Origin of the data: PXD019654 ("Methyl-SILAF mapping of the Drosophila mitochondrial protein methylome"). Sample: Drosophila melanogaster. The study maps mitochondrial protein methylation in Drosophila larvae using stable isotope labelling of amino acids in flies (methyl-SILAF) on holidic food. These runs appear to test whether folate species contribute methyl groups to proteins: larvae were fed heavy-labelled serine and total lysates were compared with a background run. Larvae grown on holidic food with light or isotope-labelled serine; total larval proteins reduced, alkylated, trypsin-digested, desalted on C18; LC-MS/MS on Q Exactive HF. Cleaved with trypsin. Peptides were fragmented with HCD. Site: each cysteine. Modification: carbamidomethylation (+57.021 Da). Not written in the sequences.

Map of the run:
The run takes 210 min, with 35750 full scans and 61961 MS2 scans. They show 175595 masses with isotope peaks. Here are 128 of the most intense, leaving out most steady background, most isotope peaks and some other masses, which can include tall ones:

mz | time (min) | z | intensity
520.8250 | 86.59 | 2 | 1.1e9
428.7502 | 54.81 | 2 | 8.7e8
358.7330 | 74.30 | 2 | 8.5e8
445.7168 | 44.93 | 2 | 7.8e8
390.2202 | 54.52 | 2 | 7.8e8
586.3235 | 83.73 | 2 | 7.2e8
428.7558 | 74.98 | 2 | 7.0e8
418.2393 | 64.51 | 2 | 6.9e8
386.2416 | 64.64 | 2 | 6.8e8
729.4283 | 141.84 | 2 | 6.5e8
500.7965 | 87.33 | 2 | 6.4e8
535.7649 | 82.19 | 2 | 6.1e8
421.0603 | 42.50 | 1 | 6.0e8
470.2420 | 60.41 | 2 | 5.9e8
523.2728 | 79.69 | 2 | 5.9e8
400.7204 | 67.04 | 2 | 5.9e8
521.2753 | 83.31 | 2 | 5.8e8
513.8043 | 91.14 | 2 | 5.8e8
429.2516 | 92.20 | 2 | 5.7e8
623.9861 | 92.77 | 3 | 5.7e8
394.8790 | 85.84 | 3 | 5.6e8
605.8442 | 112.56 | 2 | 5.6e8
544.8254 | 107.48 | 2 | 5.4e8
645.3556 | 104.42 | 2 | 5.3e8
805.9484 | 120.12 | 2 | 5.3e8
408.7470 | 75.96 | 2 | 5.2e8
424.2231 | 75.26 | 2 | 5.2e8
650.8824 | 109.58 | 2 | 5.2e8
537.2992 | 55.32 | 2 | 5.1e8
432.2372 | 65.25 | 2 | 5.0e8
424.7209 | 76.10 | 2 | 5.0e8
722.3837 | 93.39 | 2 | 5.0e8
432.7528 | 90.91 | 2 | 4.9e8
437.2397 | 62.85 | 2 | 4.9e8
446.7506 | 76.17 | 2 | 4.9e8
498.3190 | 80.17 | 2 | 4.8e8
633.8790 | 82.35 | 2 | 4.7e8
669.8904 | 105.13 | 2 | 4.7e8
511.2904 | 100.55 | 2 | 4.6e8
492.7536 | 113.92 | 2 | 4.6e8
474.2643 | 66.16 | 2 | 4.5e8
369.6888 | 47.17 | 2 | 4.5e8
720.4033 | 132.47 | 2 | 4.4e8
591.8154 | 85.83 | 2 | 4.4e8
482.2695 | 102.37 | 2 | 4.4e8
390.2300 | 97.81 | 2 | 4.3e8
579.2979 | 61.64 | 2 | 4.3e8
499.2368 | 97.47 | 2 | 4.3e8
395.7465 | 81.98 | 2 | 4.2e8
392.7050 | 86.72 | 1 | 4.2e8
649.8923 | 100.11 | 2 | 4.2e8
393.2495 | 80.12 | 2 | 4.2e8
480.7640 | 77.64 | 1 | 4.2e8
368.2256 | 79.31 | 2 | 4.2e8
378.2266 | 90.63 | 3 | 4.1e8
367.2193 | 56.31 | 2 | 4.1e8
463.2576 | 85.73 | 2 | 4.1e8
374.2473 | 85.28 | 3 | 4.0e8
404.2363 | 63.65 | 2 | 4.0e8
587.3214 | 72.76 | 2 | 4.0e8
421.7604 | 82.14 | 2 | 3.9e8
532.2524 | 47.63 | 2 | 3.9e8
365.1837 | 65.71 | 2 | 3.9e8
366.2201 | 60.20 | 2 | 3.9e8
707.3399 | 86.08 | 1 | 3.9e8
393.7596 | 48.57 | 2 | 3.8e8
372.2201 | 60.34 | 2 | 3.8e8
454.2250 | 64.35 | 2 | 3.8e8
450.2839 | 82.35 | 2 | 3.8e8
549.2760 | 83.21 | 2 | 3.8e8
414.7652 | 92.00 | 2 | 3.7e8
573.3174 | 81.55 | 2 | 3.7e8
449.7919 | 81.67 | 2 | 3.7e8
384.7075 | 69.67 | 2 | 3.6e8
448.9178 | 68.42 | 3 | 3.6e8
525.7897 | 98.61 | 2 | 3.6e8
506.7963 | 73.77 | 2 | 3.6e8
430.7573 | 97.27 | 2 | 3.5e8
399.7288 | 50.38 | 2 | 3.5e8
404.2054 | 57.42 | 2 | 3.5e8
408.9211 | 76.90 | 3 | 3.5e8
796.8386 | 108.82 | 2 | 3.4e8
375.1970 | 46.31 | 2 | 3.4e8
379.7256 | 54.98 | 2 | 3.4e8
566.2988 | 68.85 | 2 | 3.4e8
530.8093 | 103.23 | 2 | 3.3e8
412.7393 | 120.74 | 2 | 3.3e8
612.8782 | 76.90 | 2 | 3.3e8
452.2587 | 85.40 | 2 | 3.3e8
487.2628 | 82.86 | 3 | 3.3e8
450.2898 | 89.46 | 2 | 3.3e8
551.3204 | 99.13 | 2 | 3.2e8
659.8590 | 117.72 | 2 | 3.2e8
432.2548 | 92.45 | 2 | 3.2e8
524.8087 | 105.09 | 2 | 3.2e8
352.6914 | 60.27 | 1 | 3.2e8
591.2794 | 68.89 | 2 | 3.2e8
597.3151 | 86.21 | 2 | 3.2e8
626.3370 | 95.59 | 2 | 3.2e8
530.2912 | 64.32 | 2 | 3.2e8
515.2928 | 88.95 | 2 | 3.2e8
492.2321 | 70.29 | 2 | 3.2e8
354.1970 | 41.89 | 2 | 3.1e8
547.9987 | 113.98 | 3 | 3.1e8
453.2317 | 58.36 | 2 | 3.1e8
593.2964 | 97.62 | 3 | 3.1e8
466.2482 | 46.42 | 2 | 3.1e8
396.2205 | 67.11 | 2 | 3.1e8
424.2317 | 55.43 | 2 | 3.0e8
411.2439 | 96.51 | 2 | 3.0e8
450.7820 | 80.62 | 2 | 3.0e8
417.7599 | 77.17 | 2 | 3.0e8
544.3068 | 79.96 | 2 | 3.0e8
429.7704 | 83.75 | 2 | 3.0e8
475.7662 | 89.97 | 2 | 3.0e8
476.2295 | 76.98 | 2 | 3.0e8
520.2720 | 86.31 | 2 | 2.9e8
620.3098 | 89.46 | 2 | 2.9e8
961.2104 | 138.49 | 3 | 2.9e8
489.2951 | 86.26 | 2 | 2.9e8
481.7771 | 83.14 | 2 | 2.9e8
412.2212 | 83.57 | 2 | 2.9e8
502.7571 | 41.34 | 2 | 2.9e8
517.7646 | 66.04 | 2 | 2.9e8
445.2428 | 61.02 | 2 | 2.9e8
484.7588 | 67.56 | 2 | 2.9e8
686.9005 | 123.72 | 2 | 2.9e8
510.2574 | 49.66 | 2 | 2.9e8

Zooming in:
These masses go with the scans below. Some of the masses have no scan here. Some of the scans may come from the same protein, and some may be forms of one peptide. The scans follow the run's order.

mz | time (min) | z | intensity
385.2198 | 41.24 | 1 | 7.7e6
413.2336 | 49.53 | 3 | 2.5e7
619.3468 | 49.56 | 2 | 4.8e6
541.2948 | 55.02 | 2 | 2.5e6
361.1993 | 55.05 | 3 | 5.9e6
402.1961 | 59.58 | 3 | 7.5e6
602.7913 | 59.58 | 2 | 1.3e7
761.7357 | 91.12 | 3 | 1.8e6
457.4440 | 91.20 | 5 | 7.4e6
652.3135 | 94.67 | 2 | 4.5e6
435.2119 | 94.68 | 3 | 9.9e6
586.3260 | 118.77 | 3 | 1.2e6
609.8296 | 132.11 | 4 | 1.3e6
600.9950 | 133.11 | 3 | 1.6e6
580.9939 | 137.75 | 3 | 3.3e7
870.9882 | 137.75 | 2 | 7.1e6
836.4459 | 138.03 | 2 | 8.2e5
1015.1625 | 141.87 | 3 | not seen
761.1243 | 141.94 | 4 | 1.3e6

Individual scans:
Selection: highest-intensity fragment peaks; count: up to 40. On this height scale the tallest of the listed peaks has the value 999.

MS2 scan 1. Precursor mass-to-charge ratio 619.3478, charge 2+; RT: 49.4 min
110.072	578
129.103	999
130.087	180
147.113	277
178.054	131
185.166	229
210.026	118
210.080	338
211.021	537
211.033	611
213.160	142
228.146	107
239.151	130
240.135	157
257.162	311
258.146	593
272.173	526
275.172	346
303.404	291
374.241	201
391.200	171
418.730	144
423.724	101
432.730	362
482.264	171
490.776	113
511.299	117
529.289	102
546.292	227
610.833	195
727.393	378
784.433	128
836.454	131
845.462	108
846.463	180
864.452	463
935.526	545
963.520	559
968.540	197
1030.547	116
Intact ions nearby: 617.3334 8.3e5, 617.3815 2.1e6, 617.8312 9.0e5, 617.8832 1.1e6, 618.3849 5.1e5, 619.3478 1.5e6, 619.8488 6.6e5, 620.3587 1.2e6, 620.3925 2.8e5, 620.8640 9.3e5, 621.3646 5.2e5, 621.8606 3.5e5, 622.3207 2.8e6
Marked peaks: immonium H (110.072), y1-18 (129.103), y1-17 (130.087), y1 (147.113), b2 (228.146), y2-18 (257.162), y2-17 (258.146), y2 (275.172), y3 (374.241), b8-18(2+) (423.724), b8(2+) (432.730), b9(2+) (482.264), y4 (511.299), b5 (529.289), b10(2+) (546.292), parent-17(2+) (610.833), b7 (727.393), a8 (836.454), b8 (864.452), a9 (935.526), b9 (963.520)
Proposed peptides:
  RAPFGPTHVQK [99%]
From: Alpha-aminoadipic semialdehyde synthase, mitochondrial (BEST:CK02318, Q6NP53)

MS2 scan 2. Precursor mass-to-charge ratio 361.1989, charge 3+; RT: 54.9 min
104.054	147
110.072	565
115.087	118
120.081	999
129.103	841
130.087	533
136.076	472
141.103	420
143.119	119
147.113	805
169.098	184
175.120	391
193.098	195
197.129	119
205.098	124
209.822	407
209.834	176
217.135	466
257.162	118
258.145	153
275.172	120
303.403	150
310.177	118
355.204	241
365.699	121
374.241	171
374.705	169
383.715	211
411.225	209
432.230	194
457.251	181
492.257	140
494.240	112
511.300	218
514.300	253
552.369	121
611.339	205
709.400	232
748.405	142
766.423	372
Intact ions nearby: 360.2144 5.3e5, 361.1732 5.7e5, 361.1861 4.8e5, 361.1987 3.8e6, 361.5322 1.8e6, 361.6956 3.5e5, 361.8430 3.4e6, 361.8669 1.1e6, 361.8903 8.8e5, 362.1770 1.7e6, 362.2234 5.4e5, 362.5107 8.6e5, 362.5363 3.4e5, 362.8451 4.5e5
Compared with scan 1, this peptide measures about 156.11 Da lighter. The peaks in common include scan 1's y1, y2, y3 and y4.
Marked peaks: immonium H (110.072), immonium F (120.081), y1-18 (129.103), y1-17 (130.087), a2 (141.103), y1 (147.113), b2 (169.098), internal FG (205.098), y2-18 (257.162), y2-17 (258.145), y2 (275.172), y6(2+) (355.204), y3 (374.241), y7(2+) (383.715), y8(2+) (457.251), y4 (511.300), y6 (709.400), y7 (766.423)
Proposed peptides:
  APFGPTHVQK [99%]
From: Alpha-aminoadipic semialdehyde synthase, mitochondrial (BEST:CK02318, Q6NP53)

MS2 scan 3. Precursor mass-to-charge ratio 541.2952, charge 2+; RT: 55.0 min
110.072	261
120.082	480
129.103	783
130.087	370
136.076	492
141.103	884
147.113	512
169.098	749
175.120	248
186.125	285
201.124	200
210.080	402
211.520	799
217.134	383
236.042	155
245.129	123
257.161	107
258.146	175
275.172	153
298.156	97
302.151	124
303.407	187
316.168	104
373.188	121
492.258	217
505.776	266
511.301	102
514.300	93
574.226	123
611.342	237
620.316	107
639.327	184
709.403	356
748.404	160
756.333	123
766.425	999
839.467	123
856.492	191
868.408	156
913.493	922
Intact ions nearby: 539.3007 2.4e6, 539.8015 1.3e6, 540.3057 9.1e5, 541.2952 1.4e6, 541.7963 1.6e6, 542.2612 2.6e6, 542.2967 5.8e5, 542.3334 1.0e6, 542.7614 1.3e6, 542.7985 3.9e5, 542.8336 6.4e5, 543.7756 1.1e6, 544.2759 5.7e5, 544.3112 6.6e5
Same neutral mass as scan 2, in a different charge state and at about the same time. Recurring here: scan 2's b2, y1, y2, y4, y6 and y7.
Marked peaks: immonium H (110.072), immonium F (120.082), y1-18 (129.103), y1-17 (130.087), a2 (141.103), y1 (147.113), b2 (169.098), internal PF-28 (217.134), internal PF (245.129), y2-18 (257.161), y2-17 (258.146), y2 (275.172), b3-18 (298.156), internal PFG (302.151), b3 (316.168), b4 (373.188), y9(2+) (505.776), y4 (511.301), y6 (709.403), y7 (766.425), y8 (913.493)
Proposed peptides:
  APFGPTHVQK [99%]
From: Alpha-aminoadipic semialdehyde synthase, mitochondrial (BEST:CK02318, Q6NP53)

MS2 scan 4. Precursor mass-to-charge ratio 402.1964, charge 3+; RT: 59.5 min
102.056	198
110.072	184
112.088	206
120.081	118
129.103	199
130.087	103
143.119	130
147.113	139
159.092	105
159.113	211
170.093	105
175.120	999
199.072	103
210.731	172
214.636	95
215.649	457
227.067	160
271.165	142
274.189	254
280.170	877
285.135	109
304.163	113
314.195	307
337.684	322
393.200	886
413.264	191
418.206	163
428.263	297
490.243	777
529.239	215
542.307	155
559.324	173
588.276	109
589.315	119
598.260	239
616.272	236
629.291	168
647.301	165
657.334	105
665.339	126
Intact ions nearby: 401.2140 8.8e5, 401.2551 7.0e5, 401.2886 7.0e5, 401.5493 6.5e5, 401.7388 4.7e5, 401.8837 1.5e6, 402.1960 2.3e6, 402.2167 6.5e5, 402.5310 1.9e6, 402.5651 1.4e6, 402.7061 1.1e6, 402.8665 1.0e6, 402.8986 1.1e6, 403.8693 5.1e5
Marked peaks: immonium E (102.056), immonium R-17 (112.088), immonium W (159.092), y1 (175.120), y2 (304.163), y3 (490.243), b4 (529.239), a5 (588.276), y4 (589.315), b5-18 (598.260), b5 (616.272)
Proposed peptides:
  REDQSVWER [99%]
From: Alpha-aminoadipic semialdehyde synthase, mitochondrial (BEST:CK02318, Q6NP53)

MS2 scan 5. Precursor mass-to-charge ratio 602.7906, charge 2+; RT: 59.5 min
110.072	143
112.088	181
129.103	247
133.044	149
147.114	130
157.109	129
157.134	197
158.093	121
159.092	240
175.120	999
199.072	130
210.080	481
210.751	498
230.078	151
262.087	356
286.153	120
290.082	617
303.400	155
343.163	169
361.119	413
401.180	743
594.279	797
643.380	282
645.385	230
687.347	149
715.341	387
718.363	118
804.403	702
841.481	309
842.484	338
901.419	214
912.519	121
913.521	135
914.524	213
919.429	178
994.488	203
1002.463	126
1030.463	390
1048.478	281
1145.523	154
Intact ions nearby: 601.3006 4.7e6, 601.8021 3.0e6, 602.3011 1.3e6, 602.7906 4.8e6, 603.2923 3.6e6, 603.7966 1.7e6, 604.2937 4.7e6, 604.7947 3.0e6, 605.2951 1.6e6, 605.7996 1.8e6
Marked peaks: immonium R-17 (112.088), y1-18 (157.109), y1-17 (158.093), immonium W (159.092), y1 (175.120), b2 (286.153), b3 (401.180), parent-17(2+) (594.279), a6 (687.347), b6 (715.341), y6 (804.403), b7 (901.419), y7 (919.429), a8 (1002.463), b8 (1030.463), y8 (1048.478)
Proposed peptides:
  REDQSVWER [99%]
From: Alpha-aminoadipic semialdehyde synthase, mitochondrial (BEST:CK02318, Q6NP53)
Likely co-fragmented peptide: CEAPTPATGIGK (2+), giving y1 (147.114), b2 (290.082), b3 (361.119), y7 (643.380), y9 (841.481), y10 (912.519)

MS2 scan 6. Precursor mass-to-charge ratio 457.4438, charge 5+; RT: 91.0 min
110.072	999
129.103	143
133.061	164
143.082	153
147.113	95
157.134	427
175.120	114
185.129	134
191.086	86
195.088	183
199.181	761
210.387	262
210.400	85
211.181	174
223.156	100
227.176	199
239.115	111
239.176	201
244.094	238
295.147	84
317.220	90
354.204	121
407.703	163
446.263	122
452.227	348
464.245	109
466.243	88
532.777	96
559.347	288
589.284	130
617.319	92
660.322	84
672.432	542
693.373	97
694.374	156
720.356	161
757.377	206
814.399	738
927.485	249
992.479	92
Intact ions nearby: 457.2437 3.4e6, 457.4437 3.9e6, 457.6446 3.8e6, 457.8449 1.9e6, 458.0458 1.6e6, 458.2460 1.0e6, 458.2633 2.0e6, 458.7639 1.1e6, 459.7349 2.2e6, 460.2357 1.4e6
Marked peaks: immonium H (110.072), internal LA-28 (157.134), y1 (175.120), internal LA (185.129), internal GH (195.088), a2 (199.181), b2 (227.176), internal HT (239.115), y4(2+) (295.147), y7(2+) (407.703), y3 (452.227), y8(2+) (464.245), y9(2+) (532.777), y4 (589.284), y5 (660.322), y12(2+) (720.356), y6 (757.377), y7 (814.399), y8 (927.485)
Proposed peptides:
  LLALGHHTPFMHIGPAHNYR as its M+1 isotope [99%]
From: Alpha-aminoadipic semialdehyde synthase, mitochondrial (BEST:CK02318, Q6NP53)

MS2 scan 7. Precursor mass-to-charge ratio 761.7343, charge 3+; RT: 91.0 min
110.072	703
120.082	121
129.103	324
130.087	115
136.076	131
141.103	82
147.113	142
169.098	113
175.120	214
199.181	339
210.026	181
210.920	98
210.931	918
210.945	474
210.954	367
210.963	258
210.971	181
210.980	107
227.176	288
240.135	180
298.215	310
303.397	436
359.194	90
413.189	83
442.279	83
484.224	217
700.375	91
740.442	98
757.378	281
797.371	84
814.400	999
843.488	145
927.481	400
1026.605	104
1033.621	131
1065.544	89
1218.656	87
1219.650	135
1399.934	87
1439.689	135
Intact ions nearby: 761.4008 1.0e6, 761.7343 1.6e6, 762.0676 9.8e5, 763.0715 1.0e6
Marked peaks: immonium H (110.072), immonium F (120.082), immonium Y (136.076), internal PA-28 (141.103), internal PA (169.098), y1 (175.120), a2 (199.181), b2 (227.176), b3 (298.215), y6 (757.378), y7-17 (797.371), y7 (814.400), b8 (843.488), y8 (927.481), b11 (1218.656), b11+i (1219.650)
Proposed peptides:
  LLALGHHTPFMHIGPAHNYR as its M+1 isotope [90%]
From: Alpha-aminoadipic semialdehyde synthase, mitochondrial (BEST:CK02318, Q6NP53)

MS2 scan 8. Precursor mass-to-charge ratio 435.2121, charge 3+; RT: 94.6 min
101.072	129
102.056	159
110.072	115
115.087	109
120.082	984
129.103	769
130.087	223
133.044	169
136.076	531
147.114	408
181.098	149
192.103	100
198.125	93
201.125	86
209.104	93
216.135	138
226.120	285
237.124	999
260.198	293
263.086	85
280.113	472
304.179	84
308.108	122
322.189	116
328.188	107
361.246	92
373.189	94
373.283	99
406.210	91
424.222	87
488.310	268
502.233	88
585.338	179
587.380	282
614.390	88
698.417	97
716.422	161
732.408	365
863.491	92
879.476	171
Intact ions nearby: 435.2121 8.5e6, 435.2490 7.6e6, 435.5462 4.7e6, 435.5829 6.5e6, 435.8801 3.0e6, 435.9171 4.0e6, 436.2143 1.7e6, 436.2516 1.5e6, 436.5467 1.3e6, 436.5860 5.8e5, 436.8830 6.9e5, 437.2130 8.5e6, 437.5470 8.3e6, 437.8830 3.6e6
Marked peaks: immonium H (110.072), immonium F (120.082), y1-18 (129.103), y1-17 (130.087), immonium C(cam) (133.044), immonium Y (136.076), y1 (147.114), a2 (237.124), y2 (260.198), internal CF-28 (280.113), internal CF (308.108), y3 (361.246), y5 (585.338), y6 (732.408), y7 (879.476)
Proposed peptides:
  TYCFFSHTIK [99%]
From: Alpha-aminoadipic semialdehyde synthase, mitochondrial (BEST:CK02318, Q6NP53)
Likely co-fragmented peptide: SKPQFEVDIIK (3+), giving b2 (216.135), y3 (373.283), y4 (488.310), y5 (587.380), y6 (716.422), y7 (863.491)

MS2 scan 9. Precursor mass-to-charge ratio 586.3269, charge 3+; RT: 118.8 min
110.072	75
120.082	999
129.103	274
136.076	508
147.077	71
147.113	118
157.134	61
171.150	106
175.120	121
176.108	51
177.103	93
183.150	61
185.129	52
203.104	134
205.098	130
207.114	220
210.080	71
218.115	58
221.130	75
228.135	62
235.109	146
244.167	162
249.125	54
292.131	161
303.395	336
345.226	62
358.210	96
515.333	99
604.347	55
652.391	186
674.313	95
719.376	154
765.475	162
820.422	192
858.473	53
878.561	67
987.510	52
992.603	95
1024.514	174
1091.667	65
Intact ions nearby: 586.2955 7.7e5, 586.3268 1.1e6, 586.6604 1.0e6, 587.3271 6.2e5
Marked peaks: immonium H (110.072), immonium Y (136.076), y1 (175.120), a2 (207.114), internal AGV (228.135), b2 (235.109), b3 (292.131), y3 (345.226), y5 (515.333), y6 (652.391), y7 (765.475), y8 (878.561), y9 (992.603), y10 (1091.667)
Proposed peptides:
  YAGVAGM[Oxidation]VNILHGIGLR [99%]
From: Alpha-aminoadipic semialdehyde synthase, mitochondrial (BEST:CK02318, Q6NP53)

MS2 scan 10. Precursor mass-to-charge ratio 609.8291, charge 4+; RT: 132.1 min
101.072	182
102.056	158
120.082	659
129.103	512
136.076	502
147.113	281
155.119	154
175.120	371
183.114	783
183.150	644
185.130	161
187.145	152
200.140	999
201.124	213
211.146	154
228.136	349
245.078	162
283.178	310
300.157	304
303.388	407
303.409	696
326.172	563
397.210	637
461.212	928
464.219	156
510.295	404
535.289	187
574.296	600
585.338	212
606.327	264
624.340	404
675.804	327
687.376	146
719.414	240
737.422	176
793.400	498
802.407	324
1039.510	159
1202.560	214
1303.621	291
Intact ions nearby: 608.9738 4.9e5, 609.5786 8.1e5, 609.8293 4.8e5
Marked peaks: a1 (101.072), immonium F (120.082), y1-18 (129.103), immonium Y (136.076), y1 (147.113), a2 (200.140), b2 (228.136), internal PGK (283.178), internal IDA (300.157), internal PID (326.172), internal PIDA (397.210), internal PIDAL (510.295), b5-18 (535.289), y5 (585.338), b6-18 (606.327), b6 (624.340), b7-18 (719.414), b7 (737.422), y13(2+) (793.400), y8 (1039.510), y9 (1202.560), y10 (1303.621)
Proposed peptides:
  QVPIDALIPGKTYCFFSHTIK as its M+1 isotope [90%]
From: Alpha-aminoadipic semialdehyde synthase, mitochondrial (BEST:CK02318, Q6NP53)

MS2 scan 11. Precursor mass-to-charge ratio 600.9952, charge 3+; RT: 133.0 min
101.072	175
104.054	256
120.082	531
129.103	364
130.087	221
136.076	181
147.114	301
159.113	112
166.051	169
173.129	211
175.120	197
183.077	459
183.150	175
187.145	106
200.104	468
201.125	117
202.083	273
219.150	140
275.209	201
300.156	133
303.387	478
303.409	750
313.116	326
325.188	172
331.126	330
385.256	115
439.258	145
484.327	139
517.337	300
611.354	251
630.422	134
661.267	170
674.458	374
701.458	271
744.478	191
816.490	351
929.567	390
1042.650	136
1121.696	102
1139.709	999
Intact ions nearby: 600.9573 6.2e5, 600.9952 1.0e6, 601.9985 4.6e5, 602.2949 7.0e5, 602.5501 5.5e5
Marked peaks: immonium Q (101.072), immonium M (104.054), y1-18 (129.103), y1-17 (130.087), y1 (147.114), b2-17 (183.077), b2 (200.104), internal SN (202.083), y2 (275.209), internal LDA (300.156), internal ESN-18 (313.116), internal ESN (331.126), internal PLLD (439.258), y4 (517.337), y5 (630.422), b6 (661.267), y6 (701.458), y7 (816.490), y8 (929.567), y9 (1042.650), y10-18 (1121.696), y10 (1139.709)
Proposed peptides:
  AQESNMPLLDAILEKK as its M+1 isotope [99%]
From: Alpha-aminoadipic semialdehyde synthase, mitochondrial (BEST:CK02318, Q6NP53)

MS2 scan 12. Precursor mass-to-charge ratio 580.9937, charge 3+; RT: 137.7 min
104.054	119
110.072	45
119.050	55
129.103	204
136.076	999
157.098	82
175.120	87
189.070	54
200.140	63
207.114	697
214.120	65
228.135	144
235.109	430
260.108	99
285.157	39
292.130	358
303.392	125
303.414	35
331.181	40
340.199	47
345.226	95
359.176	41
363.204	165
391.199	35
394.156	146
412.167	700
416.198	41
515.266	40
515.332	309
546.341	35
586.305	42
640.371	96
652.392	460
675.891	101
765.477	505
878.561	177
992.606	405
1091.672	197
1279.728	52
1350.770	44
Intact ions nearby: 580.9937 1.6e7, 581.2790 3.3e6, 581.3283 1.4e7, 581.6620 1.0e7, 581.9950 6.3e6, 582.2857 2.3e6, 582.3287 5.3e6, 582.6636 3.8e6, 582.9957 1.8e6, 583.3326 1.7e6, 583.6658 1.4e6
Against scan 9, the neutral mass is about 16.00 Da lighter. Shared peaks include that scan's y1, y3, y5, y6, y7, y8, y9 and y10.
Marked peaks: immonium M (104.054), immonium H (110.072), internal GV-28 (129.103), immonium Y (136.076), internal GV (157.098), y1 (175.120), internal GM (189.070), internal NI-28 (200.140), a2 (207.114), internal VN (214.120), internal NI (228.135), b2 (235.109), internal AGM (260.108), internal GVAG (285.157), b3 (292.130), y3 (345.226), internal VAGM (359.176), a4 (363.204), b4 (391.199), y5 (515.332), y10(2+) (546.341), y12(2+) (640.371), y6 (652.392), y13(2+) (675.891), y7 (765.477), y8 (878.561), y9 (992.606), y10 (1091.672), y12 (1279.728), y13 (1350.770)
Proposed peptides:
  YAGVAGMVNILHGIGLR [99%]
From: Alpha-aminoadipic semialdehyde synthase, mitochondrial (BEST:CK02318, Q6NP53)

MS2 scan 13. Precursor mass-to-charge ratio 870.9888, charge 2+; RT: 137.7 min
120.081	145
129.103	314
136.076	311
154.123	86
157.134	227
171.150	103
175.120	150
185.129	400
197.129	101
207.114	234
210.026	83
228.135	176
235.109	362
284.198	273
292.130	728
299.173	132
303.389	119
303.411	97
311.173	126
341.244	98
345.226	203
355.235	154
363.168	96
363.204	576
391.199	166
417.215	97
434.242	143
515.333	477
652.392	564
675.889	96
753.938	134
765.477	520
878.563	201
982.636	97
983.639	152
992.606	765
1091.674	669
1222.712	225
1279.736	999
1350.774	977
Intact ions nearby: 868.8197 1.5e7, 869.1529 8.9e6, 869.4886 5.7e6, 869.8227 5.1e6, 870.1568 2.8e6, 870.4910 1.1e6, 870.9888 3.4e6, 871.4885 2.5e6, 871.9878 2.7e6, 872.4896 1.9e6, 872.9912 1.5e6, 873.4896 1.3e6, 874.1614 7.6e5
Same neutral mass as scan 12, in a different charge state and at about the same time. Recurring here: scan 12's y6, y7, y8, y9, y10, y12, y13 and y13(2+).
Marked peaks: immonium Y (136.076), y1 (175.120), a2 (207.114), internal NI (228.135), b2 (235.109), internal IGL (284.198), b3 (292.130), internal AGVA (299.173), y3 (345.226), a4 (363.204), b4 (391.199), y5 (515.333), y6 (652.392), y13(2+) (675.889), y15(2+) (753.938), y7 (765.477), y8 (878.563), y9 (992.606), y10 (1091.674), y11 (1222.712), y12 (1279.736), y13 (1350.774)
Proposed peptides:
  YAGVAGMVNILHGIGLR [99%]
From: Alpha-aminoadipic semialdehyde synthase, mitochondrial (BEST:CK02318, Q6NP53)

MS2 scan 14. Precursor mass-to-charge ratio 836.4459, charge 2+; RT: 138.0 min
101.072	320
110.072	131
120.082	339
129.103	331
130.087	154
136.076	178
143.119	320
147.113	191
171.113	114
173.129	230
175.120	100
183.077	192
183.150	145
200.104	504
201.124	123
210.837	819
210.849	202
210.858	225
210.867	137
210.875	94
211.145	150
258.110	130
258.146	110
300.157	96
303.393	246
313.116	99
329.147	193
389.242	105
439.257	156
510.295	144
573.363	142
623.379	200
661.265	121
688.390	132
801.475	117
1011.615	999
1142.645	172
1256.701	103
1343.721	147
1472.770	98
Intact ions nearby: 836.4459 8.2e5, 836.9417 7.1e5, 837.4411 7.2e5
Marked peaks: immonium Q (101.072), y1-18 (129.103), y1-17 (130.087), y1 (147.113), b2-17 (183.077), internal PL-28 (183.150), b2 (200.104), internal PL (211.145), internal QE (258.110), y2-18 (258.146), internal LDA (300.157), b3 (329.147), y3 (389.242), internal PLLD (439.257), internal PLLDA (510.295), y5 (573.363), internal PLLDAI (623.379), b6 (661.265), y6 (688.390), y7 (801.475), y9 (1011.615), y10 (1142.645), y11 (1256.701), y12 (1343.721), y13 (1472.770)
Proposed peptides:
  AQESNMPLLDAILEK [90%]
From: Alpha-aminoadipic semialdehyde synthase, mitochondrial (BEST:CK02318, Q6NP53)

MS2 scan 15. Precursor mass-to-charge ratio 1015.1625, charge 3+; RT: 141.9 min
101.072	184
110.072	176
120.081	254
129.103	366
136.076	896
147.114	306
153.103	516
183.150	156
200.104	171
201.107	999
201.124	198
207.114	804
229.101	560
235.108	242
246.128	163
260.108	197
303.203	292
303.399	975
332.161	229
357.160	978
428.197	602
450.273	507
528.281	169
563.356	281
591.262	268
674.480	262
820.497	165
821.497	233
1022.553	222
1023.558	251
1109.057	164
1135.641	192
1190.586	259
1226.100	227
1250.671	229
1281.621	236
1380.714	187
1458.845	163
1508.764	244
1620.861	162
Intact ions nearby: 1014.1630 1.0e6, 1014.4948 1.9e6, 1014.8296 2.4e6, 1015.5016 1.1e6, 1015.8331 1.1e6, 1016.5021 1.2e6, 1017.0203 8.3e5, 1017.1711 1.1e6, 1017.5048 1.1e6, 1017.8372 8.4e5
Marked peaks: immonium Q (101.072), immonium H (110.072), immonium F (120.081), y1-18 (129.103), immonium Y (136.076), y1 (147.114), internal QA (200.104), internal PM-28 (201.107), internal IS (201.124), a2 (207.114), internal PM (229.101), b2 (235.108), internal MQ (260.108), y3 (303.203), b3 (332.161), internal PMQ (357.160), internal PMQA (428.197), y4 (450.273), y5 (563.356), b5 (591.262), y8 (820.497), y8+i (821.497), y10 (1022.553), y10+i (1023.558), y21(2+) (1109.057), y11 (1135.641), y22(2+) (1190.586), y23(2+) (1226.100), y12 (1250.671), y24-17(2+) (1281.621), y14 (1508.764)
Proposed peptides:
  AYPMQAYMQAGAHIQ[Deamidated]EDISDASVIFGVK as its M+2 isotope [60%]
  AYPMQAYMQ[Deamidated]AGAHIQEDISDASVIFGVK as its M+2 isotope [25%]
From: Alpha-aminoadipic semialdehyde synthase, mitochondrial (BEST:CK02318, Q6NP53)

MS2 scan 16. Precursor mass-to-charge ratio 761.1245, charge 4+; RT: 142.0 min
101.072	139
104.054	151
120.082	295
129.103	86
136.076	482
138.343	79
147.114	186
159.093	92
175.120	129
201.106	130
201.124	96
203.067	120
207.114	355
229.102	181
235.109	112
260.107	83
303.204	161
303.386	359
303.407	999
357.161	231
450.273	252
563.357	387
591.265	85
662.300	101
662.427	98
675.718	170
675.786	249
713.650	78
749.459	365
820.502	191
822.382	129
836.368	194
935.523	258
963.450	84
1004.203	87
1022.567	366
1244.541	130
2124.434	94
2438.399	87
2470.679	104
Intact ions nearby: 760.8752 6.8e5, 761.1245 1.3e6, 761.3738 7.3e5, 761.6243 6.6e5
Marked peaks: immonium Q (101.072), immonium M (104.054), immonium F (120.082), y1-18 (129.103), immonium Y (136.076), y1 (147.114), internal PM-28 (201.106), internal IS (201.124), internal SD (203.067), a2 (207.114), internal PM (229.102), b2 (235.109), internal MQ (260.107), y3 (303.204), internal PMQ (357.161), y4 (450.273), y5 (563.357), b5 (591.265), b6 (662.300), y6 (662.427), y7 (749.459), y8 (820.502), b15-18(2+) (822.382), y9 (935.523)
Proposed peptides:
  AYPMQAYMQAGAHIQEDISDASVIFGVK as its M+1 isotope [90%]
From: Alpha-aminoadipic semialdehyde synthase, mitochondrial (BEST:CK02318, Q6NP53)

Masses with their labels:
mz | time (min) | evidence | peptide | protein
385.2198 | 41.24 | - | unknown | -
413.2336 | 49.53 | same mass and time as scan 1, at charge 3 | RAPFGPTHVQK | Alpha-aminoadipic semialdehyde synthase, mitochondrial (Q6NP53)
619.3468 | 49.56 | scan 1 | RAPFGPTHVQK | Alpha-aminoadipic semialdehyde synthase, mitochondrial (Q6NP53)
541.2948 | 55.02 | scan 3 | APFGPTHVQK | Alpha-aminoadipic semialdehyde synthase, mitochondrial (Q6NP53)
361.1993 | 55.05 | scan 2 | APFGPTHVQK | Alpha-aminoadipic semialdehyde synthase, mitochondrial (Q6NP53)
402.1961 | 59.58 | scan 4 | REDQSVWER | Alpha-aminoadipic semialdehyde synthase, mitochondrial (Q6NP53)
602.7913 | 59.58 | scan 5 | REDQSVWER | Alpha-aminoadipic semialdehyde synthase, mitochondrial (Q6NP53)
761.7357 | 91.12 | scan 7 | LLALGHHTPFMHIGPAHNYR as its M+1 isotope | Alpha-aminoadipic semialdehyde synthase, mitochondrial (Q6NP53)
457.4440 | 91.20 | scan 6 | LLALGHHTPFMHIGPAHNYR as its M+1 isotope | Alpha-aminoadipic semialdehyde synthase, mitochondrial (Q6NP53)
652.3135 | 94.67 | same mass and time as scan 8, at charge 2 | TYCFFSHTIK | Alpha-aminoadipic semialdehyde synthase, mitochondrial (Q6NP53)
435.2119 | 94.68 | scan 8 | TYCFFSHTIK | Alpha-aminoadipic semialdehyde synthase, mitochondrial (Q6NP53)
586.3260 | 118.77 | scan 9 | YAGVAGM[Oxidation]VNILHGIGLR | Alpha-aminoadipic semialdehyde synthase, mitochondrial (Q6NP53)
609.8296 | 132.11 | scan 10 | QVPIDALIPGKTYCFFSHTIK as its M+1 isotope | Alpha-aminoadipic semialdehyde synthase, mitochondrial (Q6NP53)
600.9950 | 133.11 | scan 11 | AQESNMPLLDAILEKK as its M+1 isotope | Alpha-aminoadipic semialdehyde synthase, mitochondrial (Q6NP53)
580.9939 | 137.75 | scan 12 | YAGVAGMVNILHGIGLR | Alpha-aminoadipic semialdehyde synthase, mitochondrial (Q6NP53)
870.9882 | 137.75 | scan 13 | YAGVAGMVNILHGIGLR | Alpha-aminoadipic semialdehyde synthase, mitochondrial (Q6NP53)
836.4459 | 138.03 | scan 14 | AQESNMPLLDAILEK | Alpha-aminoadipic semialdehyde synthase, mitochondrial (Q6NP53)
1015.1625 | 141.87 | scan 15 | AYPMQAYMQAGAHIQ[Deamidated]EDISDASVIFGVK as its M+2 isotope (uncertain) | Alpha-aminoadipic semialdehyde synthase, mitochondrial (Q6NP53)
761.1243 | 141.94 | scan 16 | AYPMQAYMQAGAHIQEDISDASVIFGVK as its M+1 isotope | Alpha-aminoadipic semialdehyde synthase, mitochondrial (Q6NP53)

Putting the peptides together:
- Scans 1, 2, 3, 4, 5, 6, 7, 8, 9, 10, 11, 12, 13, 14, 15 and 16: 10 peptides of Alpha-aminoadipic semialdehyde synthase, mitochondrial (BEST:CK02318, Q6NP53). These scans cover residues 64-83, 100-164 and 187-223 of its 964 residues.